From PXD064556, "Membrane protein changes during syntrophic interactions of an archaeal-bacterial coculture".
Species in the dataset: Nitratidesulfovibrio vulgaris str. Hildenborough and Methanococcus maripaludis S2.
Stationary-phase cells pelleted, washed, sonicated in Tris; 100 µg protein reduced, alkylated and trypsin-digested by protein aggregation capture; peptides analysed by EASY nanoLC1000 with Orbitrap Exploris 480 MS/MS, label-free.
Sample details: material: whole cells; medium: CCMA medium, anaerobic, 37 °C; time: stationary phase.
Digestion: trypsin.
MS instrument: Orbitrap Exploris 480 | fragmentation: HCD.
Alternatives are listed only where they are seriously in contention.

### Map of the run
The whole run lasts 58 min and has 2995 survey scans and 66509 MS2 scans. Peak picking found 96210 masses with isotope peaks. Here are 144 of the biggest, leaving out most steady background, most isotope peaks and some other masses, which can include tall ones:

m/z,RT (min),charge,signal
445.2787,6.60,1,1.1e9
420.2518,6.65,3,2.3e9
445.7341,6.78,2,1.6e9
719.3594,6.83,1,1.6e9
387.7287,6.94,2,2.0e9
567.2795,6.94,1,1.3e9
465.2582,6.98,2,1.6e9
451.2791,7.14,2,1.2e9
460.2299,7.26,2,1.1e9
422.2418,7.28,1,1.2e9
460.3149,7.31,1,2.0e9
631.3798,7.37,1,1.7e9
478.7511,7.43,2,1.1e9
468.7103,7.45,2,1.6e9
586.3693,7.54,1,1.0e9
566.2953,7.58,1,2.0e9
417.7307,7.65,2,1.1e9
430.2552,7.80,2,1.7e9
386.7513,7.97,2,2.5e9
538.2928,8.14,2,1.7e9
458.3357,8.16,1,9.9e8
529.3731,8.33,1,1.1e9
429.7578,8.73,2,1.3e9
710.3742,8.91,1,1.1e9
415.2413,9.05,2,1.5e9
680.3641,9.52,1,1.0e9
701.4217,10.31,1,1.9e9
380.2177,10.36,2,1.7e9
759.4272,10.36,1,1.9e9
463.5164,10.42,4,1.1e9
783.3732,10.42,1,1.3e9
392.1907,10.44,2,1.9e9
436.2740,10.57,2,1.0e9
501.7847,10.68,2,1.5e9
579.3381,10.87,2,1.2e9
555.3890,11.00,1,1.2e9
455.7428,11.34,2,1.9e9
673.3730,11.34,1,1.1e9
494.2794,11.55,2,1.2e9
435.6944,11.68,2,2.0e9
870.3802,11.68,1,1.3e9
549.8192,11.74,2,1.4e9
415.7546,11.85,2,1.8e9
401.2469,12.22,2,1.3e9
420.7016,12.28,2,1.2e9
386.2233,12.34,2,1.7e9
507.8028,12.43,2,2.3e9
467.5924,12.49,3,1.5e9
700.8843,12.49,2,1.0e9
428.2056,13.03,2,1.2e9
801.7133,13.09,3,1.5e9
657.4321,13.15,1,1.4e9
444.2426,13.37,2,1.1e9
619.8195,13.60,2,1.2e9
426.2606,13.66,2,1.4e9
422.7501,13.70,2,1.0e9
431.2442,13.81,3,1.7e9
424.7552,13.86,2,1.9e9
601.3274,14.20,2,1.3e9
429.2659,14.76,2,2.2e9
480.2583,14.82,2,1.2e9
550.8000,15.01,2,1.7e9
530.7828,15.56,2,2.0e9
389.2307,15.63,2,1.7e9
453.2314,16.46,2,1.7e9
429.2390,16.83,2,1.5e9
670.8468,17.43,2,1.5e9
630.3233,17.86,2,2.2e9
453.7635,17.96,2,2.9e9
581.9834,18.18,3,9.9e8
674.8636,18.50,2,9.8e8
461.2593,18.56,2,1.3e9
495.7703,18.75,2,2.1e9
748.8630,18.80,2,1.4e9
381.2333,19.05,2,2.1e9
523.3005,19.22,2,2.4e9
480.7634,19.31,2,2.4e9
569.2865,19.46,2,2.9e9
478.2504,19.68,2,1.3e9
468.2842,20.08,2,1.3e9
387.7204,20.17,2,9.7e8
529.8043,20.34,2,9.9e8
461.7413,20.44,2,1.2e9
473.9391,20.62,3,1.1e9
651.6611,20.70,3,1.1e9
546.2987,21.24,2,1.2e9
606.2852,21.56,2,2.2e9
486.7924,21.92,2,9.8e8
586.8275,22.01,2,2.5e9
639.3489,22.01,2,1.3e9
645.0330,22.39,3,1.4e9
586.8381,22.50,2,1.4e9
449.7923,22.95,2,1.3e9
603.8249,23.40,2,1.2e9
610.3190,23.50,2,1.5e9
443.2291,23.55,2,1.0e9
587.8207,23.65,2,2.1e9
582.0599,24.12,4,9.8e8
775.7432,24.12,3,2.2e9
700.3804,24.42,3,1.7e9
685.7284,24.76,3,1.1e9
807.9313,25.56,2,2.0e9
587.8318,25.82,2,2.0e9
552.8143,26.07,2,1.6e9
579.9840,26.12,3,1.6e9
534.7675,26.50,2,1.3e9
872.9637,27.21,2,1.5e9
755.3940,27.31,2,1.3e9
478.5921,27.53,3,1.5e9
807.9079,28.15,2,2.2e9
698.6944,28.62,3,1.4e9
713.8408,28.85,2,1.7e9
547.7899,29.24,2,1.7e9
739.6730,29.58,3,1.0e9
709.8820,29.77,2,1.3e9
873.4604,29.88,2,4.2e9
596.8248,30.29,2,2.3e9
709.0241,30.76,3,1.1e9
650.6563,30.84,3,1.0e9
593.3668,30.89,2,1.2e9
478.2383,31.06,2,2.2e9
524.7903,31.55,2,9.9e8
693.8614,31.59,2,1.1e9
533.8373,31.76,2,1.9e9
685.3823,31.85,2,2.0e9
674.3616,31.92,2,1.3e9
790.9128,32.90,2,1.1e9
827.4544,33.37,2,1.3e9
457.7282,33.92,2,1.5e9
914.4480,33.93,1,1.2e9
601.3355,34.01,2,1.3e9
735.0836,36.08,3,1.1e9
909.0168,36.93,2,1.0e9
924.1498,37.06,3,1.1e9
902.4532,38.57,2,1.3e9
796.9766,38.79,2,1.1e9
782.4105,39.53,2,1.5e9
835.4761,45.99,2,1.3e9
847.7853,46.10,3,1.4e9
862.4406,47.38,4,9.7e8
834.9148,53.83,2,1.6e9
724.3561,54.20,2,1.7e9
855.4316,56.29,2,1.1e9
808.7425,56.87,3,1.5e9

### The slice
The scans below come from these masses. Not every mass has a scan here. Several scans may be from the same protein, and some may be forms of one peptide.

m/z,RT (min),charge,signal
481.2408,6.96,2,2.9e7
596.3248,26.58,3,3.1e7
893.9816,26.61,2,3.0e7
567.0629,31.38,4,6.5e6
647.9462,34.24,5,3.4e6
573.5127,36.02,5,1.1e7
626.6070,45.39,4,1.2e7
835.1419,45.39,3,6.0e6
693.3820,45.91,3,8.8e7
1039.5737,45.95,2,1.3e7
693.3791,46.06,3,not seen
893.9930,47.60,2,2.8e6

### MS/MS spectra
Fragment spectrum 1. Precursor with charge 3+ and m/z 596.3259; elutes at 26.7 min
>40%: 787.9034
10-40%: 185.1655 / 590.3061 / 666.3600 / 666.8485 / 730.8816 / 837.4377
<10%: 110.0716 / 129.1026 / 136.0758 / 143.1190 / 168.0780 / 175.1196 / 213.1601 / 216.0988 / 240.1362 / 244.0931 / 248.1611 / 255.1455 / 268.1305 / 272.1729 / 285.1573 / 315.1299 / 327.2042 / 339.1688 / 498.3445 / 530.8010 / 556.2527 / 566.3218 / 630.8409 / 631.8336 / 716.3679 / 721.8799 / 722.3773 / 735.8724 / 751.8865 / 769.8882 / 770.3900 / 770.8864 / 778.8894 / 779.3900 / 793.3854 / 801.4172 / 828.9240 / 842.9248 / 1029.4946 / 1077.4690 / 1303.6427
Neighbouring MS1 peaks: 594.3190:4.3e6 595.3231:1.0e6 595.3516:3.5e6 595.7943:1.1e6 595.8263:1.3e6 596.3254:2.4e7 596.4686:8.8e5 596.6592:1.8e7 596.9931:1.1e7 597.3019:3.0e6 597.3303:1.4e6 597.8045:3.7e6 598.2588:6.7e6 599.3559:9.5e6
Shortlist:
- IVNEAEAYRNELLPR | very high, 99%
From: Protein HflK (DVU_0684, Q72E94, Nitratidesulfovibrio vulgaris)
Interpreted peaks: 175.1196 (y(1)+), 272.1729 (y(2)+), 498.3445 (y(4)+), 530.8010 (y(8)++), 566.3218 (y(9)++), 630.8409 (y(10)++), 666.3600 (y(11)++), 730.8816 (y(12)++), 787.9034 (y(13)++), 837.4377 (y(14)++), 213.1601 (b(2)+), 327.2042 (b(3)+), 255.1455 (y(2)-NH3+), 721.8799 (y(12)-H2O++), 779.3900 (y(13)-NH3++), 828.9240 (y(14)-NH3++), 185.1655 (a(2)+), 216.0988 (int NE-CO), 244.0931 (int NE), 315.1299 (int NEA), 136.0758 (immonium Y), 722.3773 (y(12)-H2O++ isotope)

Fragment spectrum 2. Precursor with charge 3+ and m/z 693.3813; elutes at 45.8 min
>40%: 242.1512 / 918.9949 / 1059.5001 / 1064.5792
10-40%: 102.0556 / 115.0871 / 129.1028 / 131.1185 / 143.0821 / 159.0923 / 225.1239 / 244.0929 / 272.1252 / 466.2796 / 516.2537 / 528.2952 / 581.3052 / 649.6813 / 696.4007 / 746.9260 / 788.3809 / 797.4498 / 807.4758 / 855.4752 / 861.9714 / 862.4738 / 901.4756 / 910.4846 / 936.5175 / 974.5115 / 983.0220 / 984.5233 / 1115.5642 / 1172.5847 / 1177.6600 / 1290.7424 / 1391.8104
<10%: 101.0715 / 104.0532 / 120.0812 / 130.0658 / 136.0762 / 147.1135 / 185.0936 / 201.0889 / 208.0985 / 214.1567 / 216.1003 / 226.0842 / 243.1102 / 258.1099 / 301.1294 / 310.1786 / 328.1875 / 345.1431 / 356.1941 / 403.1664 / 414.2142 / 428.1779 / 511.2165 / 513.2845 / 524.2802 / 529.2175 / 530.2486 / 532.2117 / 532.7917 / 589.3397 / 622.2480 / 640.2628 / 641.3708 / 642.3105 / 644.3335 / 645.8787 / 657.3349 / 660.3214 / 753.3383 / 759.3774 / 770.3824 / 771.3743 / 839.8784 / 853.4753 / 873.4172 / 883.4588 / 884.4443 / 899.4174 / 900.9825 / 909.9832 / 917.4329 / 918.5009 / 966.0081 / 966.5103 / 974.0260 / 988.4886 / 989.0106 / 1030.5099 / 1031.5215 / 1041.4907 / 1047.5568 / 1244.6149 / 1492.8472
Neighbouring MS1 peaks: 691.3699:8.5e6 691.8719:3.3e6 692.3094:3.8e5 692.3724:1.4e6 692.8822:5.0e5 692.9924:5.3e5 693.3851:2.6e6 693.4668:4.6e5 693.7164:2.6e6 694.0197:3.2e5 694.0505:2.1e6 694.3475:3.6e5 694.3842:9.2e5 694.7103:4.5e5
Shortlist:
- IQNETTTLLQEILDRYK | very high, 99%
From: Protein HflK (DVU_0684, Q72E94, Nitratidesulfovibrio vulgaris)
Interpreted peaks: 147.1135 (y(1)+), 310.1786 (y(2)+), 466.2796 (y(3)+), 581.3052 (y(4)+), 807.4758 (y(6)+), 936.5175 (y(7)+), 1064.5792 (y(8)+), 532.7917 (y(8)++), 1177.6600 (y(9)+), 589.3397 (y(9)++), 1290.7424 (y(10)+), 645.8787 (y(10)++), 1391.8104 (y(11)+), 696.4007 (y(11)++), 1492.8472 (y(12)+), 746.9260 (y(12)++), 797.4498 (y(13)++), 861.9714 (y(14)++), 918.9949 (y(15)++), 983.0220 (y(16)++), 242.1512 (b(2)+), 356.1941 (b(3)+), 788.3809 (b(7)+), 901.4756 (b(8)+), 966.5103 (b(16)++), 129.1028 (y(1)-H2O+), 918.5009 (y(7)-H2O+), 1047.5568 (y(8)-NH3+), 524.2802 (y(8)-NH3++), 909.9832 (y(15)-H2O++), 910.4846 (y(15)-NH3++), 974.0260 (y(16)-H2O++), 974.5115 (y(16)-NH3++), 225.1239 (b(2)-NH3+), 883.4588 (b(8)-H2O+), 884.4443 (b(8)-NH3+), 214.1567 (a(2)+), 216.1003 (int NE-CO), 226.0842 (int NE-H2O), 243.1102 (int QN), 244.0929 (int NE), 258.1099 (int QE), 345.1431 (int NET), 101.0715 (immonium Q), 102.0556 (immonium E), 136.0762 (immonium Y), 862.4738 (y(14)++ isotope)

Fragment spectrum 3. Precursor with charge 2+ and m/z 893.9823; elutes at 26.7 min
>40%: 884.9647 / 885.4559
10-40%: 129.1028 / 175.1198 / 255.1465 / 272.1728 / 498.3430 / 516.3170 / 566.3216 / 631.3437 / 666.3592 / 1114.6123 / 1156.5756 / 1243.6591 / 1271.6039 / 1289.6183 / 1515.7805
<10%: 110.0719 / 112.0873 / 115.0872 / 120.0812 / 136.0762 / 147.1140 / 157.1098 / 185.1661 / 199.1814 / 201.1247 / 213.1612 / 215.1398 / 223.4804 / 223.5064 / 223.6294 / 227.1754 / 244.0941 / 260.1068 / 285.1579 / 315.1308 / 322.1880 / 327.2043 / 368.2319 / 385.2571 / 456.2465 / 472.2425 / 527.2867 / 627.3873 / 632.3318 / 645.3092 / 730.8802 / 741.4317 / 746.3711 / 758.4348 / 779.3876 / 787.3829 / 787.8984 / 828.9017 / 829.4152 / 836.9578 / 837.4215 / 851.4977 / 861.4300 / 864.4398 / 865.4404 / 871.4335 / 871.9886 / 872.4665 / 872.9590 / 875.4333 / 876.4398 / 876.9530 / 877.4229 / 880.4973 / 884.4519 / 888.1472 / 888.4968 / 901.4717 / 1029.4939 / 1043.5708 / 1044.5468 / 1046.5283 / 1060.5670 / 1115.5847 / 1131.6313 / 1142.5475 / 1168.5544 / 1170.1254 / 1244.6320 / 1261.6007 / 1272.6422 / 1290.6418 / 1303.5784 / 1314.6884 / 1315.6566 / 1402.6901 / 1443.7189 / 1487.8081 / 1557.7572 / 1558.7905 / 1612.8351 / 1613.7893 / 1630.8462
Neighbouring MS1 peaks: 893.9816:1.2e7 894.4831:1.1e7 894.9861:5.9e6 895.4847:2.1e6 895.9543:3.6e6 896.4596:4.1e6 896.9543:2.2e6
Same neutral mass as scan 1, in a different charge state and at about the same time. Shared peaks include scan 1's b(3)+, y(1)+, y(2)+, y(4)+, y(9)++, y(11)++, y(12)++ and y(13)++.
Shortlist:
- IVNEAEAYRNELLPR | very high, 99%
From: Protein HflK (DVU_0684, Q72E94, Nitratidesulfovibrio vulgaris)
Interpreted peaks: 175.1198 (y(1)+), 272.1728 (y(2)+), 385.2571 (y(3)+), 498.3430 (y(4)+), 627.3873 (y(5)+), 741.4317 (y(6)+), 1131.6313 (y(9)+), 566.3216 (y(9)++), 666.3592 (y(11)++), 730.8802 (y(12)++), 787.8984 (y(13)++), 213.1612 (b(2)+), 327.2043 (b(3)+), 456.2465 (b(4)+), 527.2867 (b(5)+), 1046.5283 (b(9)+), 1289.6183 (b(11)+), 645.3092 (b(11)++), 1402.6901 (b(12)+), 1515.7805 (b(13)+), 1612.8351 (b(14)+), 157.1098 (y(1)-H2O+), 255.1465 (y(2)-NH3+), 368.2319 (y(3)-NH3+), 880.4973 (y(7)-NH3+), 1043.5708 (y(8)-NH3+), 1114.6123 (y(9)-NH3+), 1243.6591 (y(10)-NH3+), 1314.6884 (y(11)-NH3+), 1443.7189 (y(12)-NH3+), 1557.7572 (y(13)-NH3+), 779.3876 (y(13)-NH3++), 1029.4939 (b(9)-NH3+), 1142.5475 (b(10)-H2O+), 1271.6039 (b(11)-H2O+), 185.1661 (a(2)+), 884.9647 (precursor-H2O++), 885.4559 (precursor-NH3++), 199.1814 (int LL-CO), 227.1754 (int LL), 244.0941 (int NE), 315.1308 (int NEA), 112.0873 (immonium R-NH3), 136.0762 (immonium Y)

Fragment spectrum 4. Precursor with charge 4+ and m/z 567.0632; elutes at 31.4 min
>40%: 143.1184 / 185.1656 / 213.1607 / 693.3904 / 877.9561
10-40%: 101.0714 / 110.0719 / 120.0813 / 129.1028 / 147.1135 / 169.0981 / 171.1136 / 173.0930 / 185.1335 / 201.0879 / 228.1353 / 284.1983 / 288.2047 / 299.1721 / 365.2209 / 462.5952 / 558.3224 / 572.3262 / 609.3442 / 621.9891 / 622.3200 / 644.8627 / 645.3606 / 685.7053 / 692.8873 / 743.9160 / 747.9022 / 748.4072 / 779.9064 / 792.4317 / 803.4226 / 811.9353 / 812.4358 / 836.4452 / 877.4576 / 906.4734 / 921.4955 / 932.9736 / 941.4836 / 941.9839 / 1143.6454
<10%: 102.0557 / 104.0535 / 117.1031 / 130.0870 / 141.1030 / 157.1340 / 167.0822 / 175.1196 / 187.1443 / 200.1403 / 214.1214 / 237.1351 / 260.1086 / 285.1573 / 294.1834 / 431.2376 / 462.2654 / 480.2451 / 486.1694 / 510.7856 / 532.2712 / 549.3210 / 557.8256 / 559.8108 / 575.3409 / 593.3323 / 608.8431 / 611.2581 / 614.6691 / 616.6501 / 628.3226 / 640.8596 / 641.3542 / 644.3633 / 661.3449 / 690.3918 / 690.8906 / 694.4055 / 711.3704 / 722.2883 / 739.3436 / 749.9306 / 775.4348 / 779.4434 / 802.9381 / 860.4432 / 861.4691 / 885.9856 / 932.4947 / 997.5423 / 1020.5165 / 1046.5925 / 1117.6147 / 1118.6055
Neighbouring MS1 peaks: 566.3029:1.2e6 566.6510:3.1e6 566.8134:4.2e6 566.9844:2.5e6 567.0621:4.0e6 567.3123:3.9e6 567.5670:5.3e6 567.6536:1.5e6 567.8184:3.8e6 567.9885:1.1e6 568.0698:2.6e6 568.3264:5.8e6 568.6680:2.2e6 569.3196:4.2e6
Shortlist:
- VLAVQMQDVHPPKEVIDAFK as its M+1 isotope | very high, 99%
From: Protein HflK (DVU_0684, Q72E94, Nitratidesulfovibrio vulgaris)
Interpreted peaks: 147.1135 (y(1)+), 294.1834 (y(2)+), 365.2209 (y(3)+), 480.2451 (y(4)+), 593.3323 (y(5)+), 1046.5925 (y(9)+), 1143.6454 (y(10)+), 572.3262 (y(10)++), 640.8596 (y(11)++), 690.3918 (y(12)++), 747.9022 (y(13)++), 811.9353 (y(14)++), 877.4576 (y(15)++), 941.4836 (y(16)++), 213.1607 (b(2)+), 284.1983 (b(3)+), 836.4452 (b(15)++), 129.1028 (y(1)-H2O+), 130.0870 (y(1)-NH3+), 932.9736 (y(16)-NH3++), 185.1656 (a(2)+), 299.1721 (int AVQ), 101.0714 (immonium Q), 102.0557 (immonium E), 104.0535 (immonium M), 110.0719 (immonium H), 120.0813 (immonium F), 690.8906 (y(12)++ isotope), 748.4072 (y(13)++ isotope), 812.4358 (y(14)++ isotope), 877.9561 (y(15)++ isotope), 941.9839 (y(16)++ isotope)

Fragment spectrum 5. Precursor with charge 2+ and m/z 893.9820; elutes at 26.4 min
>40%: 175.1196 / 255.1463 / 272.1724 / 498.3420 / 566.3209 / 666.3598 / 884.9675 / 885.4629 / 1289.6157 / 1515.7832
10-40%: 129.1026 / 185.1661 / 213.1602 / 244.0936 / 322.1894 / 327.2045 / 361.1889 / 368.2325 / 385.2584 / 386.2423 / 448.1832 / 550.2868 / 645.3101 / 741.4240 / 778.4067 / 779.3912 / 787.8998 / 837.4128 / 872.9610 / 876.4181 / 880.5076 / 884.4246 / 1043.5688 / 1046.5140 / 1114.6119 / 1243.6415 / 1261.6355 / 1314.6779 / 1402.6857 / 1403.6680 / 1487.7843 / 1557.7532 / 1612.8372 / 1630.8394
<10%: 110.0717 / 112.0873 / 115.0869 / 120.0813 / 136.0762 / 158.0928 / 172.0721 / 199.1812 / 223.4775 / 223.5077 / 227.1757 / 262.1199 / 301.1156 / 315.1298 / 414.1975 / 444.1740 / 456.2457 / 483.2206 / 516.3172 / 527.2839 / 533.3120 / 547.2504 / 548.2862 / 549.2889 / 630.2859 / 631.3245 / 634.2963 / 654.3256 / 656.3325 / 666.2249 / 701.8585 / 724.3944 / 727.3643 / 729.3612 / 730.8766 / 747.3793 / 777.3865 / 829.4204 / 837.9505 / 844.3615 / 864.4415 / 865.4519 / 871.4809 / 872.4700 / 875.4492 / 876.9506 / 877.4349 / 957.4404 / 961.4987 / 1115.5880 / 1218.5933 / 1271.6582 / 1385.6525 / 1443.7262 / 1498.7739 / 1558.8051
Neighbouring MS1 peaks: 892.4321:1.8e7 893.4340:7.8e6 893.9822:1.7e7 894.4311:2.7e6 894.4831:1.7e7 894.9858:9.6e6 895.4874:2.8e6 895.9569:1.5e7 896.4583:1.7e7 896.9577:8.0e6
Same precursor as scan 3 and at about the same time. The peaks in common include that scan's y(2)+, y(3)+, y(4)+, y(6)+, y(9)++, y(11)++, y(12)++ and y(13)++.
Shortlist:
- IVNEAEAYRNELLPR | very high, 99%
From: Protein HflK (DVU_0684, Q72E94, Nitratidesulfovibrio vulgaris)
Interpreted peaks: 175.1196 (y(1)+), 272.1724 (y(2)+), 385.2584 (y(3)+), 498.3420 (y(4)+), 741.4240 (y(6)+), 566.3209 (y(9)++), 666.3598 (y(11)++), 730.8766 (y(12)++), 787.8998 (y(13)++), 213.1602 (b(2)+), 327.2045 (b(3)+), 456.2457 (b(4)+), 527.2839 (b(5)+), 656.3325 (b(6)+), 727.3643 (b(7)+), 1289.6157 (b(11)+), 645.3101 (b(11)++), 1402.6857 (b(12)+), 701.8585 (b(12)++), 1515.7832 (b(13)+), 1612.8372 (b(14)+), 158.0928 (y(1)-NH3+), 255.1463 (y(2)-NH3+), 368.2325 (y(3)-NH3+), 724.3944 (y(6)-NH3+), 880.5076 (y(7)-NH3+), 1043.5688 (y(8)-NH3+), 1114.6119 (y(9)-NH3+), 1243.6415 (y(10)-NH3+), 1314.6779 (y(11)-NH3+), 1443.7262 (y(12)-NH3+), 1557.7532 (y(13)-NH3+), 779.3912 (y(13)-NH3++), 1498.7739 (b(13)-NH3+), 185.1661 (a(2)+), 1487.7843 (a(13)+), 884.9675 (precursor-H2O++), 885.4629 (precursor-NH3++), 199.1812 (int LL-CO), 227.1757 (int LL), 244.0936 (int NE), 315.1298 (int NEA), 414.1975 (int VNEA), 444.1740 (int NEAE), 112.0873 (immonium R-NH3), 136.0762 (immonium Y)

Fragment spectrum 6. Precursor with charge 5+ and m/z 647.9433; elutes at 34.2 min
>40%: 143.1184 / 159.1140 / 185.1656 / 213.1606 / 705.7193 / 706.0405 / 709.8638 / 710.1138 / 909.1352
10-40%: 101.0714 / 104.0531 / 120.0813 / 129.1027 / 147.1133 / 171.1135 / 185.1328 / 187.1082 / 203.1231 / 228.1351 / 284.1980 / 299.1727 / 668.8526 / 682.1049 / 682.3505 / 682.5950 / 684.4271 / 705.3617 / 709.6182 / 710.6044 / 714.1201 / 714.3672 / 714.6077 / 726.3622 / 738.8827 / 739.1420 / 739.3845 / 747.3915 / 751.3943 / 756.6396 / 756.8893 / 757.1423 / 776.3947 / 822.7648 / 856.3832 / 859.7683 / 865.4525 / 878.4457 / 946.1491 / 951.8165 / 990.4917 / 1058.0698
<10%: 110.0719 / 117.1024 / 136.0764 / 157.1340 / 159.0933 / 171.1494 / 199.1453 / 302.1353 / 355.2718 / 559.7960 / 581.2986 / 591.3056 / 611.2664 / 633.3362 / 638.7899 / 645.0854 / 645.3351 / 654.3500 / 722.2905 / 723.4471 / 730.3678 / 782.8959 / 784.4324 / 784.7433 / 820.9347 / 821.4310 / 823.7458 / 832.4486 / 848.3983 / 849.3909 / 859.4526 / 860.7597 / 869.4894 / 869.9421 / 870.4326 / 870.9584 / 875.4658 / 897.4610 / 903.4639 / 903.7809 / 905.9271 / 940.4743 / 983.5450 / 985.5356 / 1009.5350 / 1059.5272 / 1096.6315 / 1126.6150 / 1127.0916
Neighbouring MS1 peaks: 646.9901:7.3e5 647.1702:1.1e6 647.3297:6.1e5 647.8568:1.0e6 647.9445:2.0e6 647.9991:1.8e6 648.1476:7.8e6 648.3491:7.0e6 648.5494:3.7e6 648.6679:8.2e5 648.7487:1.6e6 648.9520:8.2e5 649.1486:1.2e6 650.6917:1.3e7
Shortlist:
- VLAVQMQDVHPPKEVIDAFKDVASAREDK | very high, 99%
From: Protein HflK (DVU_0684, Q72E94, Nitratidesulfovibrio vulgaris)
Interpreted peaks: 147.1133 (y(1)+), 705.3617 (y(6)+), 776.3947 (y(7)+), 875.4658 (y(8)+), 990.4917 (y(9)+), 559.7960 (y(10)++), 633.3362 (y(11)++), 668.8526 (y(12)++), 726.3622 (y(13)++), 782.8959 (y(14)++), 832.4486 (y(15)++), 1009.5350 (y(18)++), 1058.0698 (y(19)++), 705.7193 (y(19)+++), 1126.6150 (y(20)++), 751.3943 (y(20)+++), 784.4324 (y(21)+++), 822.7648 (y(22)+++), 865.4525 (y(23)+++), 909.1352 (y(24)+++), 951.8165 (y(25)+++), 591.3056 (y(26)^5), 213.1606 (b(2)+), 284.1980 (b(3)+), 129.1027 (y(1)-H2O+), 185.1656 (a(2)+), 299.1727 (int AVQ), 101.0714 (immonium Q), 104.0531 (immonium M), 110.0719 (immonium H), 120.0813 (immonium F)

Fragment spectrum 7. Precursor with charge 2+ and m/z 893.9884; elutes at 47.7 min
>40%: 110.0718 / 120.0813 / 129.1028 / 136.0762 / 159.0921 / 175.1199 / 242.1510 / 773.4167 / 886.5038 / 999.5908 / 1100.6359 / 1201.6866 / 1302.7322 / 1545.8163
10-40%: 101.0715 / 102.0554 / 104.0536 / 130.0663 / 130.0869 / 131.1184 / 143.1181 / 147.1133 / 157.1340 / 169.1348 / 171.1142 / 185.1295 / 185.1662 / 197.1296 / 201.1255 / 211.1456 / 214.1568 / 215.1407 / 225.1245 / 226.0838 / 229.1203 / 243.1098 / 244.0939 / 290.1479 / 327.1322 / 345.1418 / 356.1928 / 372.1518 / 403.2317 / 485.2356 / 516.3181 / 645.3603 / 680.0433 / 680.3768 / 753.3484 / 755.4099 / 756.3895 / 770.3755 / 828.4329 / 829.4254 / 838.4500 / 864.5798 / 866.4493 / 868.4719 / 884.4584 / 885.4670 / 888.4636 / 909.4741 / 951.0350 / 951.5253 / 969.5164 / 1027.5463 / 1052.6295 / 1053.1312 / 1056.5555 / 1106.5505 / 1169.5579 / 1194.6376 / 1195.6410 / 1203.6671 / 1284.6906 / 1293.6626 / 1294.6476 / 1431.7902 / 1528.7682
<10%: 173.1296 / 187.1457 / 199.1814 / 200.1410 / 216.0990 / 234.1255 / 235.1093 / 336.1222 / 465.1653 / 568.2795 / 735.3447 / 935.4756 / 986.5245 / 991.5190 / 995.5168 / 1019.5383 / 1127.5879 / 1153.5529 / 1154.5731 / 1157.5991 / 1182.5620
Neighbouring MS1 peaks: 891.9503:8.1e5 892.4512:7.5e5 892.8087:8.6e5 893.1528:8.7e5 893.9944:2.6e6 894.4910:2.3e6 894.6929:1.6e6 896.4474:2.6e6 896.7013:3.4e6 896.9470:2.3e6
Relative to scan 2, this peptide measures about 291.16 Da lighter. The peaks in common include that scan's b(2)+ and b(3)+. Moved by the same mass: that scan's y(3)+ to 175.1199 (y(1)+ here), y(4)+ to 290.1479 (y(2)+ here), y(6)+ to 516.3181 (y(4)+ here), y(7)+ to 645.3603 (y(5)+ here), y(8)+ to 773.4167 (y(6)+ here).
Shortlist:
- IQNETTTLLQEILDR | very high, 99%
From: Protein HflK (DVU_0684, Q72E94, Nitratidesulfovibrio vulgaris)
Interpreted peaks: 175.1199 (y(1)+), 290.1479 (y(2)+), 403.2317 (y(3)+), 516.3181 (y(4)+), 645.3603 (y(5)+), 773.4167 (y(6)+), 886.5038 (y(7)+), 999.5908 (y(8)+), 1100.6359 (y(9)+), 1201.6866 (y(10)+), 1302.7322 (y(11)+), 1431.7902 (y(12)+), 1545.8163 (y(13)+), 242.1510 (b(2)+), 356.1928 (b(3)+), 485.2356 (b(4)+), 755.4099 (y(6)-H2O+), 756.3895 (y(6)-NH3+), 828.4329 (y(14)-H2O++), 225.1245 (b(2)-NH3+), 568.2795 (b(5)-H2O+), 770.3755 (b(7)-H2O+), 214.1568 (a(2)+), 885.4670 (precursor-NH3++), 187.1457 (int TL-CO), 197.1296 (int TL-H2O), 201.1255 (int LD-CO), 215.1407 (int TL), 216.0990 (int NE-CO), 226.0838 (int NE-H2O), 229.1203 (int LD), 243.1098 (int QN), 244.0939 (int NE), 327.1322 (int NET-H2O), 345.1418 (int NET), 372.1518 (int QNE), 101.0715 (immonium Q), 102.0554 (immonium E)

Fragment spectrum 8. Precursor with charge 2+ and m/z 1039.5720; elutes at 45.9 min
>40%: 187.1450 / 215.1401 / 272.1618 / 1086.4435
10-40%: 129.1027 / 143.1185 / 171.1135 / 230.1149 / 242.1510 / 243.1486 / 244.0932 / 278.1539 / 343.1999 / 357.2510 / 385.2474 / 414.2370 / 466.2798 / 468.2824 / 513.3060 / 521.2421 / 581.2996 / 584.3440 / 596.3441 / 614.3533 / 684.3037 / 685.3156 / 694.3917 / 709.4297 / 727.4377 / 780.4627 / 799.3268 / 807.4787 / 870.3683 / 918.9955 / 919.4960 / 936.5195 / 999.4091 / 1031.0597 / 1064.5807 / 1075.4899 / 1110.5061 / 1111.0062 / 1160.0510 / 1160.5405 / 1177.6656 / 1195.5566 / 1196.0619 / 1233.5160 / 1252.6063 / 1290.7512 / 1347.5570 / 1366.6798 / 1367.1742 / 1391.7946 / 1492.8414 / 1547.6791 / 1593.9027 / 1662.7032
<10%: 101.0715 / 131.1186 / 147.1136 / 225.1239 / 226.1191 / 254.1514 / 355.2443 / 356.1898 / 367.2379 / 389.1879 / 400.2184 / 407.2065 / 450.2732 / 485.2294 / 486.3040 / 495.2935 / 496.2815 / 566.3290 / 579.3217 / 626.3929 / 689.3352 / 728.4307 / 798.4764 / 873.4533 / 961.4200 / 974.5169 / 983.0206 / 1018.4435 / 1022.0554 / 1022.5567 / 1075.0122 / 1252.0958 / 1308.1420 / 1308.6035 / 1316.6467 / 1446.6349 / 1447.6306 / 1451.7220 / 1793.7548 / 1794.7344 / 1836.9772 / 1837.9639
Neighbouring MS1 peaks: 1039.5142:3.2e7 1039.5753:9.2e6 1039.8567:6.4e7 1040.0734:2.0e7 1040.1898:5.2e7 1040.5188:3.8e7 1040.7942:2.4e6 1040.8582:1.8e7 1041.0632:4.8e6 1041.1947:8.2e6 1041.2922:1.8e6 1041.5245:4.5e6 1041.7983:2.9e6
Same neutral mass as scan 2, at another charge and at about the same time. Shared peaks include that scan's y(7)+, y(8)+, y(9)+, y(10)+, y(11)+, y(12)+, y(15)++ and y(16)++.
Shortlist:
- IQNETTTLLQEILDRYK | very high, 99%
From: Protein HflK (DVU_0684, Q72E94, Nitratidesulfovibrio vulgaris)
Interpreted peaks: 147.1136 (y(1)+), 466.2798 (y(3)+), 581.2996 (y(4)+), 694.3917 (y(5)+), 807.4787 (y(6)+), 936.5195 (y(7)+), 1064.5807 (y(8)+), 1177.6656 (y(9)+), 1290.7512 (y(10)+), 1391.7946 (y(11)+), 1492.8414 (y(12)+), 1593.9027 (y(13)+), 1836.9772 (y(15)+), 918.9955 (y(15)++), 983.0206 (y(16)++), 242.1510 (b(2)+), 356.1898 (b(3)+), 129.1027 (y(1)-H2O+), 919.4960 (y(7)-NH3+), 974.5169 (y(16)-NH3++), 225.1239 (b(2)-NH3+), 1031.0597 (precursor-NH3++), 101.0715 (immonium Q)
Another precursor seems to contribute: TLGITQLAVAINKMDTVNFSEADYNEMK [z=3] - 215.1401 (b(2)+), 272.1618 (b(3)+), 278.1539 (y(2)+), 385.2474 (b(4)+), 521.2421 (y(4)+), 614.3533 (b(6)+), 684.3037 (y(5)+), 727.4377 (b(7)+), 798.4764 (b(8)+), 870.3683 (y(7)+), 999.4091 (y(8)+), 1086.4435 (y(9)+), 1233.5160 (y(10)+), 1347.5570 (y(11)+), 1446.6349 (y(12)+), 1547.6791 (y(13)+), 1662.7032 (y(14)+), 1793.7548 (y(15)+)

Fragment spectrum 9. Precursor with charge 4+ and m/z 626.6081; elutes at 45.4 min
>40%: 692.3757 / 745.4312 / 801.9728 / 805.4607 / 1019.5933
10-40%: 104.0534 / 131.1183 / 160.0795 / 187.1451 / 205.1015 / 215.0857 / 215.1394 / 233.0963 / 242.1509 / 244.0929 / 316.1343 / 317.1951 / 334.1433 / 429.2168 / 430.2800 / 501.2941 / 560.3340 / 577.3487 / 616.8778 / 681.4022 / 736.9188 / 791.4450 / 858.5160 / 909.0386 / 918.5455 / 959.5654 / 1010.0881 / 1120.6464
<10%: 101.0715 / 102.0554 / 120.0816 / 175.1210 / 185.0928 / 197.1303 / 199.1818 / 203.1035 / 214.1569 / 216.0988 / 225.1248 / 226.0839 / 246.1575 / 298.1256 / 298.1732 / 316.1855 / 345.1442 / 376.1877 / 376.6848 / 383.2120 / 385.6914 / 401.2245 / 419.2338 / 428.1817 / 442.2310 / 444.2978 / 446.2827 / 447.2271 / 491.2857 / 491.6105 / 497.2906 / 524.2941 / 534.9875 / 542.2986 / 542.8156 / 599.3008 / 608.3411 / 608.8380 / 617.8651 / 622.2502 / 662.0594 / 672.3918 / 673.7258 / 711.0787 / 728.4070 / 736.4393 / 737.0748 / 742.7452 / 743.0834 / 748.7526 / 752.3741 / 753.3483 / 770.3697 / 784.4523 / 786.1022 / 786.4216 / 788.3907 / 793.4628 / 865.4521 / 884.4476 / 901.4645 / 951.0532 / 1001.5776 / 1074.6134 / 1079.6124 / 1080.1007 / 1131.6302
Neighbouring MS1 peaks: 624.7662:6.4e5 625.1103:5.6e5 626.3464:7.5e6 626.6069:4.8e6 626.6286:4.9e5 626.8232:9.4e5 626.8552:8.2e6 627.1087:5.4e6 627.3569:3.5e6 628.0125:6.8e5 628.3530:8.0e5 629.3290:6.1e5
Relative to scan 2, this peptide measures about 425.28 Da heavier. Recurring here: that scan's b(2)+, b(7)+ and b(8)+. Moved by the same mass, divided by the ion's charge: that scan's y(8)++ to 745.4312 (y(12)++ here), y(9)++ to 801.9728 (y(13)++ here), y(10)++ to 858.5160 (y(14)++ here), y(11)++ to 909.0386 (y(15)++ here), y(12)++ to 959.5654 (y(16)++ here).
Shortlist:
- IQNETTTLLQEILDRYKVGIR | very high, 99%
From: Protein HflK (DVU_0684, Q72E94, Nitratidesulfovibrio vulgaris)
Interpreted peaks: 175.1210 (y(1)+), 444.2978 (y(4)+), 446.2827 (y(7)++), 560.3340 (y(9)++), 616.8778 (y(10)++), 681.4022 (y(11)++), 745.4312 (y(12)++), 497.2906 (y(12)+++), 801.9728 (y(13)++), 534.9875 (y(13)+++), 858.5160 (y(14)++), 909.0386 (y(15)++), 959.5654 (y(16)++), 1010.0881 (y(17)++), 673.7258 (y(17)+++), 1074.6134 (y(18)++), 1131.6302 (y(19)++), 242.1509 (b(2)+), 788.3907 (b(7)+), 901.4645 (b(8)+), 1080.1007 (b(18)++), 672.3918 (y(11)-H2O++), 736.9188 (y(12)-NH3++), 793.4628 (y(13)-NH3++), 951.0532 (y(16)-NH3++), 1001.5776 (y(17)-NH3++), 225.1248 (b(2)-NH3+), 770.3697 (b(7)-H2O+), 884.4476 (b(8)-NH3+), 214.1569 (a(2)+), 316.1855 (int TTL), 345.1442 (int NET), 101.0715 (immonium Q), 102.0554 (immonium E)

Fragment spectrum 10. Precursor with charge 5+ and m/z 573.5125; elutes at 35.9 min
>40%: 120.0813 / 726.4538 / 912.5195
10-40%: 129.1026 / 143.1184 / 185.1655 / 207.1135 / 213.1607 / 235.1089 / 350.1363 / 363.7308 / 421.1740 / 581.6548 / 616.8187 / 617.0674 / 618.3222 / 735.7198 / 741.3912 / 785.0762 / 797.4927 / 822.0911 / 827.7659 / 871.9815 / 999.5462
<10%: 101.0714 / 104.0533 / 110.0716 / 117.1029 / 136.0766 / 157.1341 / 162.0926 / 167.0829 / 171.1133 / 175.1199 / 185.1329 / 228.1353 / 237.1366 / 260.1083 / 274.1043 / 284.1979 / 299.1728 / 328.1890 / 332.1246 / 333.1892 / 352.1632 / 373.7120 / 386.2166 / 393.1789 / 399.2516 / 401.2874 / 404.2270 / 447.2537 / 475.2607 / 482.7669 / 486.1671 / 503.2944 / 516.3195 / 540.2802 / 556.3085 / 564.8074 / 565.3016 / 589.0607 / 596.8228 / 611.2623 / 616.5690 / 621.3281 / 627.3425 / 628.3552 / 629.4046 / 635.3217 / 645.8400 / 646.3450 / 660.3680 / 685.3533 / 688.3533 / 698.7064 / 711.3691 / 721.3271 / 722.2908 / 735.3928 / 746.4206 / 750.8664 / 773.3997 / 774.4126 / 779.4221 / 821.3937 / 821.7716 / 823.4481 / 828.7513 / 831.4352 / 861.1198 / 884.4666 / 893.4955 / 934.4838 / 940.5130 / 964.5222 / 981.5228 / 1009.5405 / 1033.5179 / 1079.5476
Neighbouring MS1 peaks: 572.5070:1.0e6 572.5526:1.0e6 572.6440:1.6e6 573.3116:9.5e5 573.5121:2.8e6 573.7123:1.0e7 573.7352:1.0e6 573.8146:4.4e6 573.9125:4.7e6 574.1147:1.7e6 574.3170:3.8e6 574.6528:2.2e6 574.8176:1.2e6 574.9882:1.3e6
Compared with scan 6, this peptide measures about 372.15 Da lighter. The peaks in common include scan 6's b(2)+ and b(3)+. Shifted by that mass, divided by the ion's charge: scan 6's y(10)++ to 373.7120 (y(7)++ here), y(11)++ to 447.2537 (y(8)++ here), y(12)++ to 482.7669 (y(9)++ here), y(13)++ to 540.2802 (y(10)++ here), y(14)++ to 596.8228 (y(11)++ here).
Shortlist:
- VLAVQMQDVHPPKEVIDAFKDVASAR | very high, 99%
From: Protein HflK (DVU_0684, Q72E94, Nitratidesulfovibrio vulgaris)
Interpreted peaks: 175.1199 (y(1)+), 333.1892 (y(3)+), 404.2270 (y(4)+), 503.2944 (y(5)+), 618.3222 (y(6)+), 746.4206 (y(7)+), 373.7120 (y(7)++), 893.4955 (y(8)+), 447.2537 (y(8)++), 964.5222 (y(9)+), 482.7669 (y(9)++), 1079.5476 (y(10)+), 540.2802 (y(10)++), 596.8228 (y(11)++), 823.4481 (y(15)++), 871.9815 (y(16)++), 581.6548 (y(16)+++), 940.5130 (y(17)++), 627.3425 (y(17)+++), 660.3680 (y(18)+++), 698.7064 (y(19)+++), 741.3912 (y(20)+++), 785.0762 (y(21)+++), 827.7659 (y(22)+++), 884.4666 (y(24)+++), 213.1607 (b(2)+), 284.1979 (b(3)+), 386.2166 (y(4)-H2O+), 981.5228 (y(18)-NH3++), 185.1655 (a(2)+), 299.1728 (int AVQ), 328.1890 (int VID), 352.1632 (int DVH), 101.0714 (immonium Q), 104.0533 (immonium M), 110.0716 (immonium H), 120.0813 (immonium F)
Another precursor seems to contribute: FSDAPLDLLR [z=2] - 235.1089 (b(2)+), 350.1363 (b(3)+), 401.2874 (y(3)+), 421.1740 (b(4)+), 516.3195 (y(4)+), 629.4046 (y(5)+), 726.4538 (y(6)+), 797.4927 (y(7)+), 912.5195 (y(8)+), 999.5462 (y(9)+)

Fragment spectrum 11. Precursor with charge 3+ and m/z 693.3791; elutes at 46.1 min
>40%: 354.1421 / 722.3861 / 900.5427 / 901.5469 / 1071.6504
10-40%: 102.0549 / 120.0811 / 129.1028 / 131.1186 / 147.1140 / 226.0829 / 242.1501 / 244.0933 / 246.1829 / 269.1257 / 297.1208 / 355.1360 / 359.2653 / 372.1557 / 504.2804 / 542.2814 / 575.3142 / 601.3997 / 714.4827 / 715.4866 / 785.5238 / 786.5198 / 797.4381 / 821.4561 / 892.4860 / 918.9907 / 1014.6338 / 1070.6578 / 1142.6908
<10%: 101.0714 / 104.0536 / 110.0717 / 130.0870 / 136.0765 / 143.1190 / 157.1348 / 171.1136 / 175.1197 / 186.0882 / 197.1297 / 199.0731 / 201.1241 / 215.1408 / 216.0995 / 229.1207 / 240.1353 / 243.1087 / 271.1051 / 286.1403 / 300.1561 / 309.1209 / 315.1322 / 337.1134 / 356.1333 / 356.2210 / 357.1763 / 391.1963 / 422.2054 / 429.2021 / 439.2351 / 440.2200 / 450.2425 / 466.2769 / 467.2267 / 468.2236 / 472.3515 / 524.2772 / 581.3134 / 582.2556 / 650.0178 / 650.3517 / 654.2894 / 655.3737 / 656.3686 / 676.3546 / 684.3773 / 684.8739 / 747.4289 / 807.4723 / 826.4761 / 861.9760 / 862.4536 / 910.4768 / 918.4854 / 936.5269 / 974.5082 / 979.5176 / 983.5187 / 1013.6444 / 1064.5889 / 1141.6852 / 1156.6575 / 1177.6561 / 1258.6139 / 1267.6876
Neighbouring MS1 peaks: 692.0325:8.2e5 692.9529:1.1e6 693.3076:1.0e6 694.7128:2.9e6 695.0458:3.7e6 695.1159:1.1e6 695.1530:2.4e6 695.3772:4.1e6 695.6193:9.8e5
Same precursor as scan 2 and at about the same time. Shared peaks include scan 2's y(4)+, y(6)+, y(7)+, y(8)+, y(9)+, y(13)++, y(14)++ and y(15)++.
Shortlist:
- IQNETTTLLQEILDRYK | high, 90%
From: Protein HflK (DVU_0684, Q72E94, Nitratidesulfovibrio vulgaris)
Interpreted peaks: 147.1140 (y(1)+), 466.2769 (y(3)+), 581.3134 (y(4)+), 807.4723 (y(6)+), 936.5269 (y(7)+), 1064.5889 (y(8)+), 1177.6561 (y(9)+), 797.4381 (y(13)++), 861.9760 (y(14)++), 918.9907 (y(15)++), 242.1501 (b(2)+), 129.1028 (y(1)-H2O+), 130.0870 (y(1)-NH3+), 524.2772 (y(8)-NH3++), 910.4768 (y(15)-NH3++), 974.5082 (y(16)-NH3++), 467.2267 (b(4)-H2O+), 101.0714 (immonium Q), 102.0549 (immonium E), 136.0765 (immonium Y)

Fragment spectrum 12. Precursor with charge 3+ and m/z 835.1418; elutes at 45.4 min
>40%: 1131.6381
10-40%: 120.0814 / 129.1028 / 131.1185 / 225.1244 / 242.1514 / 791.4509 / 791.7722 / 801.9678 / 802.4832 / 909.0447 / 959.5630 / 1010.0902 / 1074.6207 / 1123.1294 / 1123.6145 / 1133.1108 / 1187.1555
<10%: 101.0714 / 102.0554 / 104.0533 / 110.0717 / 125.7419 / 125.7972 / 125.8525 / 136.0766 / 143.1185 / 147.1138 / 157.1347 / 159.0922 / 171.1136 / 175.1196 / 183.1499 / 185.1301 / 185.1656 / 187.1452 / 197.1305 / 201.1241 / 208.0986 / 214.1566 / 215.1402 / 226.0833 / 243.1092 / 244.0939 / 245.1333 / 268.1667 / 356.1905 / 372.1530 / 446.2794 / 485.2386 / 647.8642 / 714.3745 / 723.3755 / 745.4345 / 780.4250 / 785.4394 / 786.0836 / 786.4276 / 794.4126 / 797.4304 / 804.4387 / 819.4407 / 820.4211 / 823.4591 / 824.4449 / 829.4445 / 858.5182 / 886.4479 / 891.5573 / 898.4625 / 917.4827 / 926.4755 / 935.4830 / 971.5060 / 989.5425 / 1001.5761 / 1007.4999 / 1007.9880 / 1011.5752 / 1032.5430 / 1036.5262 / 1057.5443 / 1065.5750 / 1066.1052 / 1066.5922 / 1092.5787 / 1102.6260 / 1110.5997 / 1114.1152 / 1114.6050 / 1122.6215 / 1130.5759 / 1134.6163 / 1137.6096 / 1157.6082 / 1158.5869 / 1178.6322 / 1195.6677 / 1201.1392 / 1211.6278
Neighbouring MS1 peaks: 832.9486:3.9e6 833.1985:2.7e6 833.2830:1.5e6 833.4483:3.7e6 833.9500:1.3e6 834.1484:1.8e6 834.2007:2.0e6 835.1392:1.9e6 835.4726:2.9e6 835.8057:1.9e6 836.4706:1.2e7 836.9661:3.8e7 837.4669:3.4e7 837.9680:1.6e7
The same neutral mass as scan 9, at another charge and at about the same time. Recurring here: that scan's y(12)++, y(13)++, y(14)++, y(15)++, y(16)++, y(17)++, y(18)++ and y(19)++.
Shortlist:
- IQNETTTLLQEILDRYKVGIR | very high, 99%
From: Protein HflK (DVU_0684, Q72E94, Nitratidesulfovibrio vulgaris)
Interpreted peaks: 175.1196 (y(1)+), 891.5573 (y(7)+), 446.2794 (y(7)++), 745.4345 (y(12)++), 801.9678 (y(13)++), 858.5182 (y(14)++), 909.0447 (y(15)++), 959.5630 (y(16)++), 1010.0902 (y(17)++), 1074.6207 (y(18)++), 1131.6381 (y(19)++), 1195.6677 (y(20)++), 242.1514 (b(2)+), 356.1905 (b(3)+), 485.2386 (b(4)+), 989.5425 (y(8)-NH3+), 1102.6260 (y(9)-NH3+), 1001.5761 (y(17)-NH3++), 1066.1052 (y(18)-NH3++), 1122.6215 (y(19)-H2O++), 1123.1294 (y(19)-NH3++), 1187.1555 (y(20)-NH3++), 225.1244 (b(2)-NH3+), 214.1566 (a(2)+), 143.1185 (int GI-CO), 171.1136 (int GI), 187.1452 (int TL-CO), 197.1305 (int TL-H2O), 215.1402 (int TL), 226.0833 (int NE-H2O), 243.1092 (int QN), 244.0939 (int NE), 372.1530 (int QNE), 101.0714 (immonium Q), 102.0554 (immonium E), 136.0766 (immonium Y)

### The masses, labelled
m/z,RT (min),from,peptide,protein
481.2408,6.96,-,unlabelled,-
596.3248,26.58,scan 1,IVNEAEAYRNELLPR,Protein HflK (Q72E94)
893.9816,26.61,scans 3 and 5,IVNEAEAYRNELLPR,Protein HflK (Q72E94)
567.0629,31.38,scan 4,VLAVQMQDVHPPKEVIDAFK as its M+1 isotope,Protein HflK (Q72E94)
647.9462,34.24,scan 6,VLAVQMQDVHPPKEVIDAFKDVASAREDK,Protein HflK (Q72E94)
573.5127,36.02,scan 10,VLAVQMQDVHPPKEVIDAFKDVASAR,Protein HflK (Q72E94)
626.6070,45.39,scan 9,IQNETTTLLQEILDRYKVGIR,Protein HflK (Q72E94)
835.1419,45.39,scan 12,IQNETTTLLQEILDRYKVGIR,Protein HflK (Q72E94)
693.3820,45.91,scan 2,IQNETTTLLQEILDRYK,Protein HflK (Q72E94)
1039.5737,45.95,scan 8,IQNETTTLLQEILDRYK,Protein HflK (Q72E94)
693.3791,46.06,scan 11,IQNETTTLLQEILDRYK,Protein HflK (Q72E94)
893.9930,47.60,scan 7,IQNETTTLLQEILDR,Protein HflK (Q72E94)

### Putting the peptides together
- Scans 1, 2, 3, 4, 5, 6, 7, 8, 9, 10, 11 and 12: 7 peptides of Protein HflK (DVU_0684, Q72E94, Nitratidesulfovibrio vulgaris). These scans cover residues 216-265 and 268-282 of its 378 residues.